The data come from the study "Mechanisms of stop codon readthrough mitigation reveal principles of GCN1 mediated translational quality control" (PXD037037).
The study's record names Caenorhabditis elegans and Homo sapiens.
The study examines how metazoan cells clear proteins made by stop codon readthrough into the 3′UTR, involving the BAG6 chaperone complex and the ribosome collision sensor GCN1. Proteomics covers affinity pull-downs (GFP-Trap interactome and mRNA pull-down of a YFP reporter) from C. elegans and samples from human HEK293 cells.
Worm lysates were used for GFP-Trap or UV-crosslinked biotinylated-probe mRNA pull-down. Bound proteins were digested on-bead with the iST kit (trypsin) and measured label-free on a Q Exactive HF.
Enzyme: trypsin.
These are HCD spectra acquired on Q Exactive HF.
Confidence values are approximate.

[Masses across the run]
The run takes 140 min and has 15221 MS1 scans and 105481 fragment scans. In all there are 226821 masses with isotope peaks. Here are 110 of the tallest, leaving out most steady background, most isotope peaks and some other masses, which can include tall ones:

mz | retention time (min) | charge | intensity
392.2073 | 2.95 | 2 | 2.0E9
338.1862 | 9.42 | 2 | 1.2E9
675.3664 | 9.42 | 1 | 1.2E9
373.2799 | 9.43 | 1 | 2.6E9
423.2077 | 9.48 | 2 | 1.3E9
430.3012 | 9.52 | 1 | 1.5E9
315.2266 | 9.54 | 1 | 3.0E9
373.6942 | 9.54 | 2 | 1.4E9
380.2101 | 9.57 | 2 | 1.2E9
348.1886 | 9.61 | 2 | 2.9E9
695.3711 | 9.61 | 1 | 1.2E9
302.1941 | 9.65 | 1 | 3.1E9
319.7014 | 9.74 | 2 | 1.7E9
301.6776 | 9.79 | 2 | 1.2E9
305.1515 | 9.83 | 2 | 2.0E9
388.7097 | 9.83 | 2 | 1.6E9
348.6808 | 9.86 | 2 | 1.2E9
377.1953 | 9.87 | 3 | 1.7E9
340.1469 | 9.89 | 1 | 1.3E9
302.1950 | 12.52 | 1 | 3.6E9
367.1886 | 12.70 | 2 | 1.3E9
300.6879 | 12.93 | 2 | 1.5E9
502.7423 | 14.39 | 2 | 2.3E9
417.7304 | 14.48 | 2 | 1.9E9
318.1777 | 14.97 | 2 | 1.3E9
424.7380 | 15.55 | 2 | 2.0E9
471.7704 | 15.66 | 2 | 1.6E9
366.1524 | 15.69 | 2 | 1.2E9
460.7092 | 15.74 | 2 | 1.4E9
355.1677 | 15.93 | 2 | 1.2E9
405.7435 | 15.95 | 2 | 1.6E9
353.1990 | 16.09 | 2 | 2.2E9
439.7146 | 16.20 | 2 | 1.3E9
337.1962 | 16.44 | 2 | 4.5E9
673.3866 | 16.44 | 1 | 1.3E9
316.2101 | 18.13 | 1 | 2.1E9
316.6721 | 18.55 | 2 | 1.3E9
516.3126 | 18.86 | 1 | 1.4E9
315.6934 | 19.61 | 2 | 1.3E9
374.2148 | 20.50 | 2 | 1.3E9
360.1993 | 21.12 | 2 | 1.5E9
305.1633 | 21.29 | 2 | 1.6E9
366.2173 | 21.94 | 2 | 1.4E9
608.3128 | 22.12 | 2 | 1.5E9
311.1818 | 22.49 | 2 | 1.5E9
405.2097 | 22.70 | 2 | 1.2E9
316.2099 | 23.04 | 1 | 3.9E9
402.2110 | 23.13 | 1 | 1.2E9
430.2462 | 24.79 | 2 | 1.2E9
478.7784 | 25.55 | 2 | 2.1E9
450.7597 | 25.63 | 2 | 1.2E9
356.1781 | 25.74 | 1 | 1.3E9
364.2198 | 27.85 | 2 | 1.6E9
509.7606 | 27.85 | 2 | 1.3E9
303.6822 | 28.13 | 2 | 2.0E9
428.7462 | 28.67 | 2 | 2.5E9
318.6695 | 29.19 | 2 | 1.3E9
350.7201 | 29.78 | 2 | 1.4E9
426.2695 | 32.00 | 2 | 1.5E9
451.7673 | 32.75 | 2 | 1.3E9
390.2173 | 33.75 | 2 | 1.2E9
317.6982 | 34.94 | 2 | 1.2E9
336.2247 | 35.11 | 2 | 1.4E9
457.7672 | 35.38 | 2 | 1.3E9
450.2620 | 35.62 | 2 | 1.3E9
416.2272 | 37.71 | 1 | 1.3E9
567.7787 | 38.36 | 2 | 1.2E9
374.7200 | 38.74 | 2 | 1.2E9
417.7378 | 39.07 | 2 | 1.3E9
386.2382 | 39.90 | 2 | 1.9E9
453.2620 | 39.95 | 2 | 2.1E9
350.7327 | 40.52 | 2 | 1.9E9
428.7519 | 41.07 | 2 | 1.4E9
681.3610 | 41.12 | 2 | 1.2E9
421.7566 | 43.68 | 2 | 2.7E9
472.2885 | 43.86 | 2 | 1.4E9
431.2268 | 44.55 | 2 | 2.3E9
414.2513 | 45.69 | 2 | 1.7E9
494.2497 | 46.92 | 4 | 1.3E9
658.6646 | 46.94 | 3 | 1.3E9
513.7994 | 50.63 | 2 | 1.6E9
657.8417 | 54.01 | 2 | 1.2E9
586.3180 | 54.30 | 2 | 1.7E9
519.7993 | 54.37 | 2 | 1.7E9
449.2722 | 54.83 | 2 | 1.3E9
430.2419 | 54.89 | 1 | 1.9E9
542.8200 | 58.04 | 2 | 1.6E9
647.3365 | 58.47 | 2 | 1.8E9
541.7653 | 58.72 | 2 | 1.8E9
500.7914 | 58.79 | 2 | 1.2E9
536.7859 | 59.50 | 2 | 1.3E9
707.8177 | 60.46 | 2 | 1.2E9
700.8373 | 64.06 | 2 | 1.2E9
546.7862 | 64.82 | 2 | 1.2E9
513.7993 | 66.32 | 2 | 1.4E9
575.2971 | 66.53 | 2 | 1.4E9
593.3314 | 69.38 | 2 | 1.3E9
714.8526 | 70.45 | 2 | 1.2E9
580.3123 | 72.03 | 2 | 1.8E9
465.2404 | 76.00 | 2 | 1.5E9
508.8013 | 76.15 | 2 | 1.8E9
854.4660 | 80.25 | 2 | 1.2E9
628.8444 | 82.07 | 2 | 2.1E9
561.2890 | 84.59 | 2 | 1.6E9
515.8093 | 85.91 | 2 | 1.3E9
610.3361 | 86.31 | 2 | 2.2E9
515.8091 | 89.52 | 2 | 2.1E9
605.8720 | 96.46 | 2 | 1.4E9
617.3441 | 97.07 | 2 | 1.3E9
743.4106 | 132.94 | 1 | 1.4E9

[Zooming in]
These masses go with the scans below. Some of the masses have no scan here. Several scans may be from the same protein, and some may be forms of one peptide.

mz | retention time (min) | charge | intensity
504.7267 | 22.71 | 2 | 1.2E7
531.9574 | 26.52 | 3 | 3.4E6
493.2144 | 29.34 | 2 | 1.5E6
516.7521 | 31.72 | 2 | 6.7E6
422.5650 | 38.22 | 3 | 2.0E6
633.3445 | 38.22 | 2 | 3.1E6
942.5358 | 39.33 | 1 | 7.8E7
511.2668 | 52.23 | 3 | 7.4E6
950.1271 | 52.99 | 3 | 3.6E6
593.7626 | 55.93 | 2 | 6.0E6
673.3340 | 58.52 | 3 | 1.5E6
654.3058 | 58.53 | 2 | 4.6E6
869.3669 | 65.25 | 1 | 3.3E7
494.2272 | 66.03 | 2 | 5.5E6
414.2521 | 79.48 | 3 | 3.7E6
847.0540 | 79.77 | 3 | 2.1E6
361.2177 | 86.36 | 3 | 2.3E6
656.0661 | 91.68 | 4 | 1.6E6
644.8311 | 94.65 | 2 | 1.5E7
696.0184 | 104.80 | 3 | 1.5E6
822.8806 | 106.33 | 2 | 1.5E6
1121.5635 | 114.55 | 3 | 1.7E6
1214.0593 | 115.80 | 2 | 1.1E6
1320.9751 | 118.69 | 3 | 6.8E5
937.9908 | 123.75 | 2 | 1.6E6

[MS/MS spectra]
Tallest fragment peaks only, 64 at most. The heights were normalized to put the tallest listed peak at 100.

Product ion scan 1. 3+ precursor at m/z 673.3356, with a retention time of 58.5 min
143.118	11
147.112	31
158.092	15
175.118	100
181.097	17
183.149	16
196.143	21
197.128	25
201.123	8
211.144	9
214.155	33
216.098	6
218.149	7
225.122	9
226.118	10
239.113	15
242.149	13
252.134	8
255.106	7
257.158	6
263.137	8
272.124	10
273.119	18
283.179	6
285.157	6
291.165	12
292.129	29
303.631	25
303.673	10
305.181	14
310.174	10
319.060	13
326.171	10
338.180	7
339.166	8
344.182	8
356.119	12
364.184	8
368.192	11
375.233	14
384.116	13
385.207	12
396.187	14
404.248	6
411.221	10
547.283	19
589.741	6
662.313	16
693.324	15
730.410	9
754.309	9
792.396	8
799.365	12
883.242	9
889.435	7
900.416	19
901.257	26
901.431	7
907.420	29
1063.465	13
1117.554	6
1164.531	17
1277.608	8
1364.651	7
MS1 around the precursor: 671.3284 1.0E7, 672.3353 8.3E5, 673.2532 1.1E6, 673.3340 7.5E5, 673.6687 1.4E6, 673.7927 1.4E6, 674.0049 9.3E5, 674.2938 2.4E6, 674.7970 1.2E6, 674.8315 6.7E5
Peak assignments: 175.118 = y1+, 214.155 = a2+, 900.416 = y8+, 547.283 = y5+, 1164.531 = y10+, 662.313 = y6+, 158.092 = y1-NH3+, 375.233 = y3+, 396.187 = b5-NH3+, 1063.465 = y9+, 242.149 = b2+, 799.365 = y7+, 225.122 = b2-NH3+, 339.166 = b4-NH3+, 1277.608 = y11+, 338.180 = b4-H2O+, 1364.651 = y12+, 285.157 = internal-IGGG
Proposed peptide: QIGGGIQSITYTHN(deam)GDISR 99%
Protein: DNA-directed RNA polymerase, mitochondrial (POLRMT, O00411, Homo sapiens)

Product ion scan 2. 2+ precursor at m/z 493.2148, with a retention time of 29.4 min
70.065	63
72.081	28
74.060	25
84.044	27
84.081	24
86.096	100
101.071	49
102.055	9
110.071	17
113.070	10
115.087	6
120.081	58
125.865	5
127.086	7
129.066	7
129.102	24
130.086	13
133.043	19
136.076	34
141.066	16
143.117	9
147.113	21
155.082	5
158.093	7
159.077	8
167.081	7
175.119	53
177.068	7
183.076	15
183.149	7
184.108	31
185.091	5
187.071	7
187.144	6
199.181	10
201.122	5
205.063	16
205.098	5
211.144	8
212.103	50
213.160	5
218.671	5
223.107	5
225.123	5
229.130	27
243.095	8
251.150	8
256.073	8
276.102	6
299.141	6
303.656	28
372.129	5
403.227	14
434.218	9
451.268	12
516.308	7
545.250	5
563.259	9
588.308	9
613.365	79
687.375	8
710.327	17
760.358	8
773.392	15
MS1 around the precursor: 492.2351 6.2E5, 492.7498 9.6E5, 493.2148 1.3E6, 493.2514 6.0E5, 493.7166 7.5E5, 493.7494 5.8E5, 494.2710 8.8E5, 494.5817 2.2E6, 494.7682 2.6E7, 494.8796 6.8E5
Peak assignments: 120.081 = F immonium, 175.119 = y1+, 212.103 = b3-CH4SO+, 72.081 = V immonium, 84.044 = E-H2O immonium, 133.043 = C(cam) immonium, 710.327 = y5+, 205.063 = b2+, 141.066 = b2-CH4SO+, 102.055 = E immonium, 563.259 = y4+, 434.218 = y3+, 158.093 = y1-NH3+, 177.068 = a2+, 276.102 = b3+, 545.250 = y4-H2O+
Proposed peptide: M(ox)GAFEC(cam)VR 99%
Protein: Solute carrier family 25 member 36 (SLC25A36, Q96CQ1, Homo sapiens)

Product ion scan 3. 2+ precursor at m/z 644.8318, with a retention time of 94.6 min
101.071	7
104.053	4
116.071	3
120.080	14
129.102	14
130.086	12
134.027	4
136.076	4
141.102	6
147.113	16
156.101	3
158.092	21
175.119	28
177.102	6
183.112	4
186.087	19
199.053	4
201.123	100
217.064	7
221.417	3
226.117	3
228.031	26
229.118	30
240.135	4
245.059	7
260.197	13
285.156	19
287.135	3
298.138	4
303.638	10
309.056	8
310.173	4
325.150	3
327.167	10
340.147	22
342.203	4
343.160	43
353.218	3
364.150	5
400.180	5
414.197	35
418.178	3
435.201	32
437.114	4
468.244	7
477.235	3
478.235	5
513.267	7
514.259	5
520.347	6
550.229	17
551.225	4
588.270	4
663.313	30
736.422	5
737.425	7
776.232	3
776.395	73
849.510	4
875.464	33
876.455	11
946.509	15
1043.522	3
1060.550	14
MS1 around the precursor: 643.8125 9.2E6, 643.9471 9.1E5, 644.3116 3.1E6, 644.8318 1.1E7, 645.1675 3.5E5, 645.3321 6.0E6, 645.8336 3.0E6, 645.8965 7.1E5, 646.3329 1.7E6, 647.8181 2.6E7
Peak assignments: 201.123 = a2+, 776.395 = y6+, 343.160 = b3+, 414.197 = b4+, 875.464 = y7+, 435.201 = y3+, 229.118 = b2+, 663.313 = y5+, 175.119 = y1+, 158.092 = y1-NH3+, 186.087 = internal-NA, 285.156 = internal-NAV, 550.229 = y4+, 946.509 = y8+, 1060.550 = y9+, 513.267 = b5+, 342.203 = internal-LID, 104.053 = M immonium, 418.178 = y3-NH3+, 287.135 = y2-NH3+, 1043.522 = y9-NH3+, 325.150 = b3-H2O+
Proposed peptide: DINAVLIDMER 99%
Protein: Double-stranded RNA-specific adenosine deaminase (ADAR, P55265, Homo sapiens)

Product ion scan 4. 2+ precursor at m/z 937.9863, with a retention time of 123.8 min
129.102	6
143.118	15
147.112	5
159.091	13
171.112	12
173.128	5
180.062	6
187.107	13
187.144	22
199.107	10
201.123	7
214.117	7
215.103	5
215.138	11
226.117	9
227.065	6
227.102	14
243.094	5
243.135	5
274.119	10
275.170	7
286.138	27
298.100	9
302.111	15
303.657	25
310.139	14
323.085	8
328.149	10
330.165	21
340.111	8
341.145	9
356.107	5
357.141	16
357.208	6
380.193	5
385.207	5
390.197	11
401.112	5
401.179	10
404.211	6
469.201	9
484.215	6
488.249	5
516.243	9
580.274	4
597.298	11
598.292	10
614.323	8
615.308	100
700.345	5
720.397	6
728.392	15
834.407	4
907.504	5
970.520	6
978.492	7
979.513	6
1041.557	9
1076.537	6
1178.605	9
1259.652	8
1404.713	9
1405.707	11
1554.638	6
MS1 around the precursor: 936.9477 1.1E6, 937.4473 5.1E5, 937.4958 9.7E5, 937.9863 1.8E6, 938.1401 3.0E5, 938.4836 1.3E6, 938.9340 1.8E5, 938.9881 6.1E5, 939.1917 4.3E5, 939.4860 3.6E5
Peak assignments: none made
Proposed peptide: unidentified

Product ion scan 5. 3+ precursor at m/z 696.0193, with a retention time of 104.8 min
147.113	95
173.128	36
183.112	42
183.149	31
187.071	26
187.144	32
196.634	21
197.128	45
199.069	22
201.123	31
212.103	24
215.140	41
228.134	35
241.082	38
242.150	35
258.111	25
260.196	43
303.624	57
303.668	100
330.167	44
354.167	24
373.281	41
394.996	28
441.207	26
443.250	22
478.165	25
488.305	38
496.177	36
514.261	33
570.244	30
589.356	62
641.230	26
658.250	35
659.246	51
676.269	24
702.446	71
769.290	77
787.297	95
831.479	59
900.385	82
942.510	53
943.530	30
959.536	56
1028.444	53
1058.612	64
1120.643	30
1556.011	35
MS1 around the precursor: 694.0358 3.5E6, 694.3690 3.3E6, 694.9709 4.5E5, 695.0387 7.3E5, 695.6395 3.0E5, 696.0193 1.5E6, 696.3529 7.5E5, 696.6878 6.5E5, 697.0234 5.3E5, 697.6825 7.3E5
Peak assignments: 787.297 = b6+, 147.113 = y1+, 900.385 = b7+, 769.290 = b6-H2O+, 702.446 = y6+, 1058.612 = y9+, 589.356 = y5+, 831.479 = y7+, 959.536 = y8+, 1028.444 = b8+, 942.510 = y8-NH3+, 659.246 = b5+, 197.128 = internal-LT-H2O, 330.167 = internal-LTD, 260.196 = y2+, 215.140 = internal-LT, 373.281 = y3+, 488.305 = y4+, 496.177 = b4+, 242.150 = internal-QL, 228.134 = internal-QV, 187.144 = y3++, 641.230 = b5-H2O+, 478.165 = b4-H2O+, 443.250 = internal-LTDL
Proposed peptide: ENDHYQLQVQELTDLLK 99%
Protein: Centrosomal protein of 290 kDa (CEP290, O15078, Homo sapiens)

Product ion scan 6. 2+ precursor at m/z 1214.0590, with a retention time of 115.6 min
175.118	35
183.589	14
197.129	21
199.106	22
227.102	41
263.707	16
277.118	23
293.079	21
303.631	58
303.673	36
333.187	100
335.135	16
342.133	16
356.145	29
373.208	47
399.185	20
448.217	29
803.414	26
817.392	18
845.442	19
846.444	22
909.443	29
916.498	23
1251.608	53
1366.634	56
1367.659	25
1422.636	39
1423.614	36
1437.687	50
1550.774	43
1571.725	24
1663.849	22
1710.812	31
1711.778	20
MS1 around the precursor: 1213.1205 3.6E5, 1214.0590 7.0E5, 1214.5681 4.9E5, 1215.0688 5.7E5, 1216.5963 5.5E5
Peak assignments: 333.187 = y3+, 1366.634 = y12+, 1251.608 = y11+, 1437.687 = y13+, 1550.774 = y14+, 175.118 = y1+, 1710.812 = y15+, 448.217 = y4+, 803.414 = y7+, 916.498 = y8+, 399.185 = b4-H2O+
Proposed peptide: ETSVNWC(cam)LADGYDLEILDGTR 99%
Protein: Double-stranded RNA-specific adenosine deaminase (ADAR, P55265, Homo sapiens)

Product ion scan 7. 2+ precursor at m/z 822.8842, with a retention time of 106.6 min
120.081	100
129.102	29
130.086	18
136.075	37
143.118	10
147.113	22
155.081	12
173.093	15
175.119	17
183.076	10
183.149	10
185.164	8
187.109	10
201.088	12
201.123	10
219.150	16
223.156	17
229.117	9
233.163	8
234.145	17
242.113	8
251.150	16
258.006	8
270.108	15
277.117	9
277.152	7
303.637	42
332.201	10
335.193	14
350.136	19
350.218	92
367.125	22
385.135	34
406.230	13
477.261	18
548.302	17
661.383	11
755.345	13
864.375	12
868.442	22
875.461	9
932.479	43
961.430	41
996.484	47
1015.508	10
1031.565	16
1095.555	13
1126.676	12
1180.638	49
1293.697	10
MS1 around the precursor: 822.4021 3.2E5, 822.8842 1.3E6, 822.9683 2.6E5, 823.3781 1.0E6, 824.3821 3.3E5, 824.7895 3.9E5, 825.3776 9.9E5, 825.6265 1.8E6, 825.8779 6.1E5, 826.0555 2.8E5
Peak assignments: 120.081 = F immonium, 996.484 = y10+, 932.479 = y10-CH4SO+, 385.135 = b4-H2O+, 129.102 = y1-H2O+, 147.113 = y1+, 350.136 = internal-SDF, 477.261 = y5+, 130.086 = y1-NH3+, 234.145 = y2+, 548.302 = y6+, 173.093 = a2+, 270.108 = b3-H2O+, 335.193 = y3+, 406.230 = y4+, 1095.555 = y11+, 201.088 = b2+, 661.383 = y7+, 183.076 = b2-H2O+, 875.461 = y9-CH4SO+
Proposed peptide: EASDFVGMM(ox)LAAATSK 50% or EASDFVGM(ox)MLAAATSK 45%
Same sequence; the site is what is uncertain.
Protein: Solute carrier family 25 member 36 (SLC25A36, Q96CQ1, Homo sapiens)

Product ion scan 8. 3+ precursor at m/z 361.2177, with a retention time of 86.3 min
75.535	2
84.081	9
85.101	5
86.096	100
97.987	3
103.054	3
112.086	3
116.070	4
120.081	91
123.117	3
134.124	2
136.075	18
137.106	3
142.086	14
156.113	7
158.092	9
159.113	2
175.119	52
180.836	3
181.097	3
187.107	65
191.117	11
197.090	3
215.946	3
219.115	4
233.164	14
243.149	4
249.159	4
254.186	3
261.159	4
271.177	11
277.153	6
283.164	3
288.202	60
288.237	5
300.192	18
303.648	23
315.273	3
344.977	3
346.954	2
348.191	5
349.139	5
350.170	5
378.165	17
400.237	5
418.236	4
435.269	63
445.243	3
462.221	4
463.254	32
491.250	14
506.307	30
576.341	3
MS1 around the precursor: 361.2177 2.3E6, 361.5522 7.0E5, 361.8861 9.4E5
Peak assignments: 86.096 = L/I immonium, 120.081 = F immonium, 435.269 = y3+, 288.202 = y2+, 175.119 = y1+, 463.254 = b3+, 506.307 = y4+, 136.075 = Y immonium, 300.192 = b2+, 233.164 = internal-FL-CO, 142.086 = b2-NH3++, 191.117 = internal-AF-CO, 271.177 = y2-NH3+, 158.092 = y1-NH3+, 277.153 = internal-YL, 350.170 = internal-K(cm)Y, 348.191 = internal-YLA, 261.159 = internal-FL, 249.159 = internal-YL-CO, 219.115 = internal-AF, 576.341 = b4+, 283.164 = b2-NH3+, 112.086 = R-NH3 immonium, 445.243 = b3-H2O+
Proposed peptide: LK(cm)YLAFLR 75%
Protein: Large ribosomal subunit protein uL13 (RPL13A, P40429, Homo sapiens), if the peptide is right

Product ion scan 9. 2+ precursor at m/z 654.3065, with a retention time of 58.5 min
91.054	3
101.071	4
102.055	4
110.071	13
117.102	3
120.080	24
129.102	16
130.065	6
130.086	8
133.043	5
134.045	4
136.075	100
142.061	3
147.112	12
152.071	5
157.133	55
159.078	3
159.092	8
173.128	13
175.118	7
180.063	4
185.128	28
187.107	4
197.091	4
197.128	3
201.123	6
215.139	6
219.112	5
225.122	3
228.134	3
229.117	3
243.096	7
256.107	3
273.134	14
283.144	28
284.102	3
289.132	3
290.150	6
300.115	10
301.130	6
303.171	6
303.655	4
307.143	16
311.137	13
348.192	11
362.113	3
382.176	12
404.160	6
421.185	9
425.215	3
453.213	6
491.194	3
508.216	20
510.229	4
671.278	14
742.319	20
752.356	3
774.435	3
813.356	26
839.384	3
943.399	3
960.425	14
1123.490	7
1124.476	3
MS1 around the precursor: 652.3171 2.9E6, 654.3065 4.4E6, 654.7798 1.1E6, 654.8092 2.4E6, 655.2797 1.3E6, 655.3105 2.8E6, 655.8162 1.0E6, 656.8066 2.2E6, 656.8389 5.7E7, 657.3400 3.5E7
Peak assignments: 136.075 = Y immonium, 157.133 = a2+, 185.128 = b2+, 283.144 = internal-YF-CO, 813.356 = y7+, 120.080 = F immonium, 508.216 = y4+, 742.319 = y6+, 129.102 = y1-H2O+, 307.143 = y2+, 960.425 = y8+, 671.278 = y5+, 311.137 = internal-YF, 382.176 = internal-YFA, 147.112 = y1+, 348.192 = b3+, 421.185 = y3+, 130.086 = y1-NH3+, 1123.490 = y9+, 404.160 = y3-NH3+, 453.213 = internal-YFAA, 290.150 = internal-FAA, 219.112 = internal-FA, 133.043 = C(cam) immonium, 491.194 = y4-NH3+, 943.399 = y8-NH3+, 362.113 = internal-SNC(cam), 289.132 = y2-H2O+
Proposed peptide: AIYFAAYSNC(cam)K 99%
Protein: Solute carrier family 25 member 36 (SLC25A36, Q96CQ1, Homo sapiens)

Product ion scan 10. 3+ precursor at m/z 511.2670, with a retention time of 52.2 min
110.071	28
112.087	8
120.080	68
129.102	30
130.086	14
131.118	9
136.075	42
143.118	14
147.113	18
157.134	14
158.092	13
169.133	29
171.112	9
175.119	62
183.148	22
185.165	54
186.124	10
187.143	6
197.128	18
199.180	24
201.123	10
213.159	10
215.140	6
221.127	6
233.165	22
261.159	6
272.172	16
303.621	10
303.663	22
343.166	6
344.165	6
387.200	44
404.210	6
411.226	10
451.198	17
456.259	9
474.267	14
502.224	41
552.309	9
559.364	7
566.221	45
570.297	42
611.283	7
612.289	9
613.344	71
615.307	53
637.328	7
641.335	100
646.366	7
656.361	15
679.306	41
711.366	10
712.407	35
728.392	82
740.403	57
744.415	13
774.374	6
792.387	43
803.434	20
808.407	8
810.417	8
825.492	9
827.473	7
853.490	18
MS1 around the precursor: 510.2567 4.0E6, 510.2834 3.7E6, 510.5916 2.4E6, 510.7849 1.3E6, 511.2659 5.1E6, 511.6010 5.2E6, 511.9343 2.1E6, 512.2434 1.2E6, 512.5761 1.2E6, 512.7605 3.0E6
Peak assignments: 641.335 = b6+, 728.392 = y6-CH4SO+, 613.344 = a6+, 175.119 = y1+, 740.403 = b7+, 615.307 = y5-CH4SO+, 566.221 = y4+, 387.200 = y3-CH4SO+, 792.387 = y6+, 570.297 = b5+, 679.306 = y5+, 502.224 = y4-CH4SO+, 712.407 = a7+, 853.490 = b8+, 451.198 = y3+, 158.092 = y1-NH3+, 825.492 = a8+, 456.259 = b4+, 112.087 = R-NH3 immonium, 774.374 = y6-H2O+, 343.166 = b3+
Proposed peptide: ARDINAVLIDM(ox)ER 99%
Protein: Double-stranded RNA-specific adenosine deaminase (ADAR, P55265, Homo sapiens)

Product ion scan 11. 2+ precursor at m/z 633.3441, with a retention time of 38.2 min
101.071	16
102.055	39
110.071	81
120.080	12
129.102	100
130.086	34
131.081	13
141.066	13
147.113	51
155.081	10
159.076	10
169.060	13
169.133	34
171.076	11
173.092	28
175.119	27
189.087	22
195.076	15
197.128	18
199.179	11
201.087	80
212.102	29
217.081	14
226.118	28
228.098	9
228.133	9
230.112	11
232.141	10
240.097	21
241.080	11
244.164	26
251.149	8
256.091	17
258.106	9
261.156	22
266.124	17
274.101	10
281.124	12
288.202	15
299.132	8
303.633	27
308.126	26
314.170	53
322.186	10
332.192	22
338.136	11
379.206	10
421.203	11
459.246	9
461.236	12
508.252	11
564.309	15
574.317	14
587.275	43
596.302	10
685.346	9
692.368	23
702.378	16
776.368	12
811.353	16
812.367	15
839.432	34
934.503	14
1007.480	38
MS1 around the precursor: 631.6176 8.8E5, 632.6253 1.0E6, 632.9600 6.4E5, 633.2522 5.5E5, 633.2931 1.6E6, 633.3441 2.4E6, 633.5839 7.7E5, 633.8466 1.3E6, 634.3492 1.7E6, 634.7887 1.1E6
Peak assignments: 129.102 = y1-H2O+, 110.071 = H immonium, 201.087 = b2+, 314.170 = b3+, 147.113 = y1+, 102.055 = E immonium, 839.432 = y7+, 130.086 = y1-NH3+, 173.092 = a2+, 692.368 = b6+, 332.192 = y3+, 261.156 = y2+, 702.378 = y6+, 101.071 = Q immonium, 564.309 = b5+, 934.503 = b8+, 574.317 = y5+, 461.236 = y4+, 508.252 = internal-HQIE, 379.206 = internal-IHQ, 459.246 = b8-NH3++, 685.346 = y6-NH3+
Proposed peptide: AELIHQIEANK 99%
Protein: Centrosomal protein of 290 kDa (CEP290, O15078, Homo sapiens)

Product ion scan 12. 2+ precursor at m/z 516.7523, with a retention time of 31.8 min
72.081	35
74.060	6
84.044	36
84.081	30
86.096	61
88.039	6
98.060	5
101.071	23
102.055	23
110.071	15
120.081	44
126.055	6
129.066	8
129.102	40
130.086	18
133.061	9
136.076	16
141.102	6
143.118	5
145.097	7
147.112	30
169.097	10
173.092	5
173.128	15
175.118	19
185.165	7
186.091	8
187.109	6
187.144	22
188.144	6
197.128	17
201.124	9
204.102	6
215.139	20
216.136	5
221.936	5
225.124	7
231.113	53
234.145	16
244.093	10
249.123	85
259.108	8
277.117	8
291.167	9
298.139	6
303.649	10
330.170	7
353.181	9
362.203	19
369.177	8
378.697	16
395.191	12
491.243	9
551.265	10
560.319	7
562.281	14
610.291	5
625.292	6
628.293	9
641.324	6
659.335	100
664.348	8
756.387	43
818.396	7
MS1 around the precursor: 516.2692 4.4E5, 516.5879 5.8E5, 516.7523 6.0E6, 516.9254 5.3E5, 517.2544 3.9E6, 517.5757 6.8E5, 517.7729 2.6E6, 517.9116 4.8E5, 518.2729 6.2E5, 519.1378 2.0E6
Peak assignments: 659.335 = y7+, 249.123 = a2+, 120.081 = F immonium, 756.387 = y8+, 129.102 = y1-H2O+, 84.044 = E-H2O immonium, 84.081 = K-NH3 immonium, 147.112 = y1+, 101.071 = internal-AG-CO, 102.055 = a1+, 362.203 = y4+, 130.086 = y1-NH3+, 234.145 = y2+, 378.697 = y8++, 562.281 = y6+, 395.191 = internal-PPAE, 169.097 = internal-PA, 291.167 = y3+, 491.243 = y5+, 369.177 = internal-PAEA, 277.117 = b2+, 259.108 = b2-H2O+, 129.066 = internal-AG, 330.170 = y7++, 298.139 = internal-PAE, 141.102 = internal-PA-CO, 641.324 = y7-H2O+, 216.136 = y2-H2O+
Proposed peptide: EFPPAEAGSK 99%
Protein: Double-stranded RNA-specific adenosine deaminase (ADAR, P55265, Homo sapiens)

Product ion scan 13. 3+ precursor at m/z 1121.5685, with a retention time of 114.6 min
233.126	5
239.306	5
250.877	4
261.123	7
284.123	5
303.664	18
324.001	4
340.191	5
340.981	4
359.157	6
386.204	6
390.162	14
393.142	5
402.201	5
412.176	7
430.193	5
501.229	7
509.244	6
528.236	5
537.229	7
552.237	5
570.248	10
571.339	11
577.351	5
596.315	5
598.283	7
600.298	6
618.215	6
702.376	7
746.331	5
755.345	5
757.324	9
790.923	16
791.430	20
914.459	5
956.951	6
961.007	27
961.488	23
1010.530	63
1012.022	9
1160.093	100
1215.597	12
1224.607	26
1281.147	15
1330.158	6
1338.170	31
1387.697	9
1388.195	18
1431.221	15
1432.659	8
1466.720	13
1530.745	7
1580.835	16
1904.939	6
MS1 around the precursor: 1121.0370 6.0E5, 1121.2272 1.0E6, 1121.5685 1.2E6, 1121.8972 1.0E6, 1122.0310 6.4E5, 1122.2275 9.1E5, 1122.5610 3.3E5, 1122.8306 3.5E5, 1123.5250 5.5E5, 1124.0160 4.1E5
Peak assignments: 1160.093 = y21++, 1010.530 = y18++, 1338.170 = y24++, 961.007 = y17++, 1224.607 = y22++, 791.430 = y14++ isotope, 1388.195 = y25++ isotope, 790.923 = y14++, 1580.835 = y14+, 1281.147 = y23++, 1431.221 = y26++, 1466.720 = y27++, 1215.597 = y22-H2O++, 570.248 = b7-H2O+, 1387.697 = y25++, 1530.745 = y29++, 501.229 = b6+, 412.176 = b5-H2O+, 359.157 = b4+, 914.459 = b10+, 284.123 = b3-H2O+, 577.351 = y4+, 430.193 = b5+
Proposed peptide: DSVGAASVNLEPSDVPQDVYSGVAAQVEVFRR with an M+1 precursor 90%
Protein: DNA-directed RNA polymerase, mitochondrial (POLRMT, O00411, Homo sapiens)

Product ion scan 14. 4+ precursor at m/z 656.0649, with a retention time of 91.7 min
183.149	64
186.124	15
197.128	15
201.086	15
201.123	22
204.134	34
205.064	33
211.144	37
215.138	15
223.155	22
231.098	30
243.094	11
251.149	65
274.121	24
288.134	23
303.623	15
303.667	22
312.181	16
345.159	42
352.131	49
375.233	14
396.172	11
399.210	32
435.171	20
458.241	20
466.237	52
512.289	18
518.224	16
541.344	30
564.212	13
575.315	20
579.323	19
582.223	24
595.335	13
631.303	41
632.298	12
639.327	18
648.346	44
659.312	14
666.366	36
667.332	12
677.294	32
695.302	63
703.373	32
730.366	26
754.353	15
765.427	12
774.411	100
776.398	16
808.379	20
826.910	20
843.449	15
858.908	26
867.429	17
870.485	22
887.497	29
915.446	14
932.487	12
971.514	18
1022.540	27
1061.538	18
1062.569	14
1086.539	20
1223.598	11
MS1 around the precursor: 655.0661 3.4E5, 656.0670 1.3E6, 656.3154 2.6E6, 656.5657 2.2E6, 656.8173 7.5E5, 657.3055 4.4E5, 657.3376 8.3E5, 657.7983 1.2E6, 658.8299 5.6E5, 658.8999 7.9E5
Peak assignments: 695.302 = b6+, 352.131 = b3+, 666.366 = y6-CH4SO+, 205.064 = b2+, 677.294 = b6-H2O+, 399.210 = y3+, 1022.540 = y9-CH4SO+, 730.366 = y6+, 858.908 = y15++, 582.223 = b5+, 288.134 = b3-CH4SO+, 826.910 = y15-CH4SO++, 435.171 = b4-H2O+, 808.379 = y14++, 1086.539 = y9+, 512.289 = y4+, 971.514 = y8+, 312.181 = y2+, 518.224 = b5-CH4SO+, 843.449 = y7+, 915.446 = y16++, 564.212 = b5-H2O+, 595.335 = y5-CH4SO+, 1223.598 = y10+
Proposed peptide: M(ox)GFTELPLTGSTFHDQIAM(ox)LSHR 99%
Protein: a variant or close relative of Double-stranded RNA-specific adenosine deaminase (ADAR, P55265, Homo sapiens)

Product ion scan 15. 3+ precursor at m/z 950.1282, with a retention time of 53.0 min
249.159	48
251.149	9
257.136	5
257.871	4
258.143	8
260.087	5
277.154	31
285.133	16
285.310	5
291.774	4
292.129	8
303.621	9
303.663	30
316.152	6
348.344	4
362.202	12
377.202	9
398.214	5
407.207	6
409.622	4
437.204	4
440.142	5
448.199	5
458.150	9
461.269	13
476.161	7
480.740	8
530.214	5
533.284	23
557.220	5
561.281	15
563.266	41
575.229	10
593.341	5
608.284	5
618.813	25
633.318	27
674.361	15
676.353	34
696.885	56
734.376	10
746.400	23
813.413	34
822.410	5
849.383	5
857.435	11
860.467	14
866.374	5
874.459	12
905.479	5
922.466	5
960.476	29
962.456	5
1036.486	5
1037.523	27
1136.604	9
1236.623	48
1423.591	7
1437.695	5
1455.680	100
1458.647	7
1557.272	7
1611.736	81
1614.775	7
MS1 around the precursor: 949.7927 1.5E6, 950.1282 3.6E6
Peak assignments: none made
Proposed peptide: no peptide assigned

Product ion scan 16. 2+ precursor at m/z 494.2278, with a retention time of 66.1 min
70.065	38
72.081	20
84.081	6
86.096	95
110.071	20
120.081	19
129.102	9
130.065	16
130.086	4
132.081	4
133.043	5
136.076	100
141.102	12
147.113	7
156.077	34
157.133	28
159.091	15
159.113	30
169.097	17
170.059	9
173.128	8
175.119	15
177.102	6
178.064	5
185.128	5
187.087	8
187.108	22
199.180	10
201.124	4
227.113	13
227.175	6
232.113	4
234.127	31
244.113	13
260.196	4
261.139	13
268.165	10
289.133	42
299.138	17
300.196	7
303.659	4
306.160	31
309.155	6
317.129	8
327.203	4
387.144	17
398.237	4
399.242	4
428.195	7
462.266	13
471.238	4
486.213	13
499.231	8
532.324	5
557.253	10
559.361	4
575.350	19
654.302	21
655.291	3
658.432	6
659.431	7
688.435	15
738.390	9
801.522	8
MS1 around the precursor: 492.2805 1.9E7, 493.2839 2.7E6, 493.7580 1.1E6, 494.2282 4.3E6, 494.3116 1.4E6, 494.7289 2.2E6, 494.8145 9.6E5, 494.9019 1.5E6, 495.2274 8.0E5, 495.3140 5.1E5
Peak assignments: 70.065 = P immonium, 156.077 = y1+, 306.160 = a2+, 654.302 = y6+, 110.071 = H immonium, 72.081 = V immonium, 120.081 = F immonium, 387.144 = y3+, 159.091 = W immonium, 486.213 = y4+, 227.113 = y2+, 268.165 = internal-PAV, 557.253 = y5+, 499.231 = internal-PAVC(cam)A, 428.195 = internal-PAVC(cam), 133.043 = C(cam) immonium
Proposed peptide: WFPAVC(cam)AH 95%
Protein: Double-stranded RNA-specific adenosine deaminase (ADAR, P55265, Homo sapiens)

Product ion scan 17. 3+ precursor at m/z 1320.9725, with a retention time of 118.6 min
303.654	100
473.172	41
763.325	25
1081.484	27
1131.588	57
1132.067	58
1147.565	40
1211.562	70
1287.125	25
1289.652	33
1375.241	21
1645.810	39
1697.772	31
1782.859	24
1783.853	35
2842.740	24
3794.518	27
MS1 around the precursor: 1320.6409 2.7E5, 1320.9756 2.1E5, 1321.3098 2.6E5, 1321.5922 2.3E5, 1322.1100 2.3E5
Peak assignments: 1131.588 = y21++, 1645.810 = y15+, 1783.853 = y16+ isotope, 1289.652 = y11+, 1697.772 = b15+, 1081.484 = b10+, 763.325 = y6+, 1782.859 = y16+
Proposed peptide: TVEGATQHQELLETC(cam)PPTALHGALDALTQLGNC(cam)AWR with an M+2 precursor 60%
Protein: DNA-directed RNA polymerase, mitochondrial (POLRMT, O00411, Homo sapiens), if the peptide is right

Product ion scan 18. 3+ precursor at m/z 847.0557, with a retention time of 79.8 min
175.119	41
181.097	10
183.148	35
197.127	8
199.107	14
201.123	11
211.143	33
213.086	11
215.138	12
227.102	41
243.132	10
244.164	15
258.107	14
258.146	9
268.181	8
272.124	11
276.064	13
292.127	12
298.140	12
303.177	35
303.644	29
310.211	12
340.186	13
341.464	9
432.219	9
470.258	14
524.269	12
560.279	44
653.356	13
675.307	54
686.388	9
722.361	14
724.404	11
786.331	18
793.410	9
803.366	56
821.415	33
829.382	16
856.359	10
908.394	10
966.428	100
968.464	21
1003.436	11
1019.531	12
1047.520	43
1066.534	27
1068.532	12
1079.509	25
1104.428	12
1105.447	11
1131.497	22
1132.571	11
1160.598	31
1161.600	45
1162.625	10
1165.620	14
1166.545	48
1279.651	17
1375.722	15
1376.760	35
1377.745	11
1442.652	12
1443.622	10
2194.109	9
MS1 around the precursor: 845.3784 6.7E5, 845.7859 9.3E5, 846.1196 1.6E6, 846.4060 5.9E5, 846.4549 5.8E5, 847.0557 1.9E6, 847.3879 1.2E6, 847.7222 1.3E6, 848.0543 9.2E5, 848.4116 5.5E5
Peak assignments: 966.428 = y7+, 803.366 = y6+, 675.307 = y5+, 1166.545 = y9+, 560.279 = y4+, 175.119 = y1+, 303.177 = y2+, 1079.509 = y8+, 1131.497 = b10+, 786.331 = y6-NH3+, 1442.652 = b13-H2O+, 272.124 = b3+, 1003.436 = b9+, 856.359 = b8+, 1443.622 = b13-NH3+, 432.219 = y3+
Proposed peptide: GVDC(cam)LSSHFQELSIYQDQEQR 99%
Protein: Double-stranded RNA-specific adenosine deaminase (ADAR, P55265, Homo sapiens)

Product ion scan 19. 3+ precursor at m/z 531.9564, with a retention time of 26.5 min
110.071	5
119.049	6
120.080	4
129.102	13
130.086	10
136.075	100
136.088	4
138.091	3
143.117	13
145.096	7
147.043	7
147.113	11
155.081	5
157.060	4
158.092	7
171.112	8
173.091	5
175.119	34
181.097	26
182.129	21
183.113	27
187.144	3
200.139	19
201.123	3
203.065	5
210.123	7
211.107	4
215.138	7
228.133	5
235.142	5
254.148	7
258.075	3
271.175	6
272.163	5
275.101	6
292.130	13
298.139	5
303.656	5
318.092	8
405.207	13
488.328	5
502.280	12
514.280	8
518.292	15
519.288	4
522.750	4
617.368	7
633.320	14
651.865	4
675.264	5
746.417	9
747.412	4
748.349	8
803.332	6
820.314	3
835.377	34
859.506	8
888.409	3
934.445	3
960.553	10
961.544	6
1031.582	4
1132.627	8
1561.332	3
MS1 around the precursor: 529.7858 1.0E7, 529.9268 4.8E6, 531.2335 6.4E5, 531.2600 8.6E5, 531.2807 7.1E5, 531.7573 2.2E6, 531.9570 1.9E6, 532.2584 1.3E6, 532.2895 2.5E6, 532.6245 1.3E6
Peak assignments: 136.075 = Y immonium, 292.130 = b2+, 129.102 = y1-H2O+, 147.113 = y1+, 130.086 = y1-NH3+, 960.553 = y7+, 746.417 = y5+, 859.506 = y6+, 1132.627 = y9+, 617.368 = y4+, 275.101 = b2-NH3+, 488.328 = y3+, 651.865 = y11++, 1031.582 = y8+
Proposed peptide: YQAVTATLEEK(cam)RK 75%
Protein: Large ribosomal subunit protein uL13 (RPL13A, P40429, Homo sapiens) (or a close relative), if the peptide is right

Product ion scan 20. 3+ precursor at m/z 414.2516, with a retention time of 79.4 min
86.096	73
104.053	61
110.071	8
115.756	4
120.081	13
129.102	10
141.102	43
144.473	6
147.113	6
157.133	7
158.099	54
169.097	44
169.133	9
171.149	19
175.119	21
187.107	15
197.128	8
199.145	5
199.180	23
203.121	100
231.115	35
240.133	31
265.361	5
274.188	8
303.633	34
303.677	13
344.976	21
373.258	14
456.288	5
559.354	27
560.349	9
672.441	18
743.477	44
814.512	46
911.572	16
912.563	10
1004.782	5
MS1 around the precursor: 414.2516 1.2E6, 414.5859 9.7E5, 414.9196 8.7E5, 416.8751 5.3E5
Peak assignments: 203.121 = a2+, 86.096 = L/I immonium, 104.053 = M immonium, 814.512 = y7+, 169.097 = internal-PA, 743.477 = y6+, 141.102 = internal-PA-CO, 231.115 = b2+, 240.133 = internal-PAA, 559.354 = y4+, 175.119 = y1+, 171.149 = internal-VV-CO, 672.441 = y5+, 911.572 = y8+, 373.258 = y3+, 169.133 = internal-VP-CO, 274.188 = y2+, 197.128 = internal-VP, 456.288 = y8++, 199.145 = internal-VV
Proposed peptide: MVVPAALK(cm)VVR 75%
Protein: Large ribosomal subunit protein uL13 (RPL13A, P40429, Homo sapiens) (or a close relative), if the peptide is right

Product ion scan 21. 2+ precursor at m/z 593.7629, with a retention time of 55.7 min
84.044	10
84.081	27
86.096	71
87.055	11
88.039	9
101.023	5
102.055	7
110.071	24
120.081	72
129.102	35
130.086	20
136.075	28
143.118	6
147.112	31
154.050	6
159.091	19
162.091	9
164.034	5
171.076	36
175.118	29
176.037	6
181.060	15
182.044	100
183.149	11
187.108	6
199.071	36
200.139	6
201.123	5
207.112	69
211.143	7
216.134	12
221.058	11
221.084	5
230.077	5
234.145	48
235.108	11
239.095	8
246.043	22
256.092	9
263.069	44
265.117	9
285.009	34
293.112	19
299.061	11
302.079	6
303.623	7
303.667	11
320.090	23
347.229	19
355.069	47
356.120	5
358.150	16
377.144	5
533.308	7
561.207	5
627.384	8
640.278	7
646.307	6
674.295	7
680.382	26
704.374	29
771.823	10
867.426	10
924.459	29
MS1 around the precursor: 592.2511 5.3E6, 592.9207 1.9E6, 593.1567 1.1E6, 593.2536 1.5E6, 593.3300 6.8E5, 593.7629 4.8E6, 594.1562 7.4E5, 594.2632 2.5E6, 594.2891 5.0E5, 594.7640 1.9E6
Peak assignments: 86.096 = L/I immonium, 234.145 = y2+, 263.069 = b2+, 199.071 = b2-CH4SO+, 129.102 = y1-H2O+, 147.112 = y1+, 704.374 = y6+, 924.459 = y8+, 136.075 = Y immonium, 84.081 = K-NH3 immonium, 320.090 = b3+, 130.086 = y1-NH3+, 347.229 = y3+, 159.091 = W immonium, 358.150 = internal-GNW, 216.134 = y2-H2O+, 87.055 = N immonium, 88.039 = a1+, 256.092 = b3-CH4SO+, 533.308 = y4+, 302.079 = b3-H2O+
Proposed peptide: DM(ox)GYGNWISK 99%
Protein: Double-stranded RNA-specific adenosine deaminase (ADAR, P55265, Homo sapiens)

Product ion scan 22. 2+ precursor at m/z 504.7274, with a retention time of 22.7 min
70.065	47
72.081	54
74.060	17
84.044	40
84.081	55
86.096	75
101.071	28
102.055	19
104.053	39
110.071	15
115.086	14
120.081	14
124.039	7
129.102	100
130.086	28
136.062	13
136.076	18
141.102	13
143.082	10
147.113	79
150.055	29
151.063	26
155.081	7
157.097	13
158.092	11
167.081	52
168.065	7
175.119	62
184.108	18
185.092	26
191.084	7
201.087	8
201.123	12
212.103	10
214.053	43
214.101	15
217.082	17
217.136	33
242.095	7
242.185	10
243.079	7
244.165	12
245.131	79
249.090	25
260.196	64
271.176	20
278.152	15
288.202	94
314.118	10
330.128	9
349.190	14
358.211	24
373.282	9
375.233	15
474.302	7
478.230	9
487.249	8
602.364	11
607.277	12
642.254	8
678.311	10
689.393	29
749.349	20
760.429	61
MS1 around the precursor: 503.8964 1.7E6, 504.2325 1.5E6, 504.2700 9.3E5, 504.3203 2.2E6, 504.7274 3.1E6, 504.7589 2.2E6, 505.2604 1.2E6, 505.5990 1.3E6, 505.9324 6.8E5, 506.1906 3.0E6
Peak assignments: 129.102 = y1-H2O+, 147.113 = y1+, 84.081 = K-NH3 immonium, 84.044 = E-H2O immonium, 104.053 = M immonium, 101.071 = a1+, 130.086 = y1-NH3+, 749.349 = y7+, 102.055 = E immonium, 278.152 = y2+, 349.190 = y3+, 607.277 = y5+, 678.311 = y6+, 314.118 = b3-NH3+, 478.230 = y4+, 642.254 = b6-H2O+, 242.095 = b2-H2O+, 243.079 = b2-NH3+
Proposed peptide: QMAAEEAMK 99%
Protein: Double-stranded RNA-specific adenosine deaminase (ADAR, P55265, Homo sapiens)

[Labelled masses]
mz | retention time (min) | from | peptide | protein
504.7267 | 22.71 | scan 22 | QMAAEEAMK | ADAR
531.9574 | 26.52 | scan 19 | YQAVTATLEEK(cam)RK (uncertain) | RPL13A (or a close relative), if the peptide is right
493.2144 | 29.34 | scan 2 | M(ox)GAFEC(cam)VR | SLC25A36
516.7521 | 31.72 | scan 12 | EFPPAEAGSK | ADAR
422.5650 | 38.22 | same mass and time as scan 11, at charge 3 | AELIHQIEANK | CEP290
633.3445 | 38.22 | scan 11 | AELIHQIEANK | CEP290
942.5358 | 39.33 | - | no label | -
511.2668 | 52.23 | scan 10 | ARDINAVLIDM(ox)ER | ADAR
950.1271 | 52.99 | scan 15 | no label | -
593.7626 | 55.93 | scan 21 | DM(ox)GYGNWISK | ADAR
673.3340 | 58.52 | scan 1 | QIGGGIQSITYTHN(deam)GDISR | POLRMT
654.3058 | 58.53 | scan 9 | AIYFAAYSNC(cam)K | SLC25A36
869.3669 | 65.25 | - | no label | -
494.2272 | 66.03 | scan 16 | WFPAVC(cam)AH | ADAR
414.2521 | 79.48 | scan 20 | MVVPAALK(cm)VVR (uncertain) | RPL13A (or a close relative), if the peptide is right
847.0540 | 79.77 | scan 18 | GVDC(cam)LSSHFQELSIYQDQEQR | ADAR
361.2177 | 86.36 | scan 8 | LK(cm)YLAFLR (uncertain) | RPL13A, if the peptide is right
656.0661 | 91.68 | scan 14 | M(ox)GFTELPLTGSTFHDQIAM(ox)LSHR | a variant or close relative of ADAR
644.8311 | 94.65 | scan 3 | DINAVLIDMER | ADAR
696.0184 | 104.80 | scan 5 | ENDHYQLQVQELTDLLK | CEP290
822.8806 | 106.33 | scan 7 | EASDFVGMM(ox)LAAATSK (site uncertain) | SLC25A36
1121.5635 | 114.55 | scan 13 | DSVGAASVNLEPSDVPQDVYSGVAAQVEVFRR with an M+1 precursor | POLRMT
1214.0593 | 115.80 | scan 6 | ETSVNWC(cam)LADGYDLEILDGTR | ADAR
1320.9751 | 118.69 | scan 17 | TVEGATQHQELLETC(cam)PPTALHGALDALTQLGNC(cam)AWR with an M+2 precursor (uncertain) | POLRMT, if the peptide is right
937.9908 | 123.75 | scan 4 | no label | -

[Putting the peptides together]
- Scans 1 and 13: 2 peptides of DNA-directed RNA polymerase, mitochondrial (POLRMT, O00411, Homo sapiens). These scans cover residues 937-968 and 1090-1108 of its 1230 residues. Scan 17 may belong here too.
- Scans 2, 7 and 9: 3 peptides of Solute carrier family 25 member 36 (SLC25A36, Q96CQ1, Homo sapiens). These scans cover residues 96-106, 158-165 and 222-237 of its 311 residues.
- Scans 3, 6, 10, 12, 14, 16, 18, 21 and 22: 9 peptides of Double-stranded RNA-specific adenosine deaminase (ADAR, P55265, Homo sapiens) or of its close relatives.
- Scans 5 and 11: 2 peptides of Centrosomal protein of 290 kDa (CEP290, O15078, Homo sapiens). These scans cover residues 277-293 and 2356-2366 of its 2479 residues.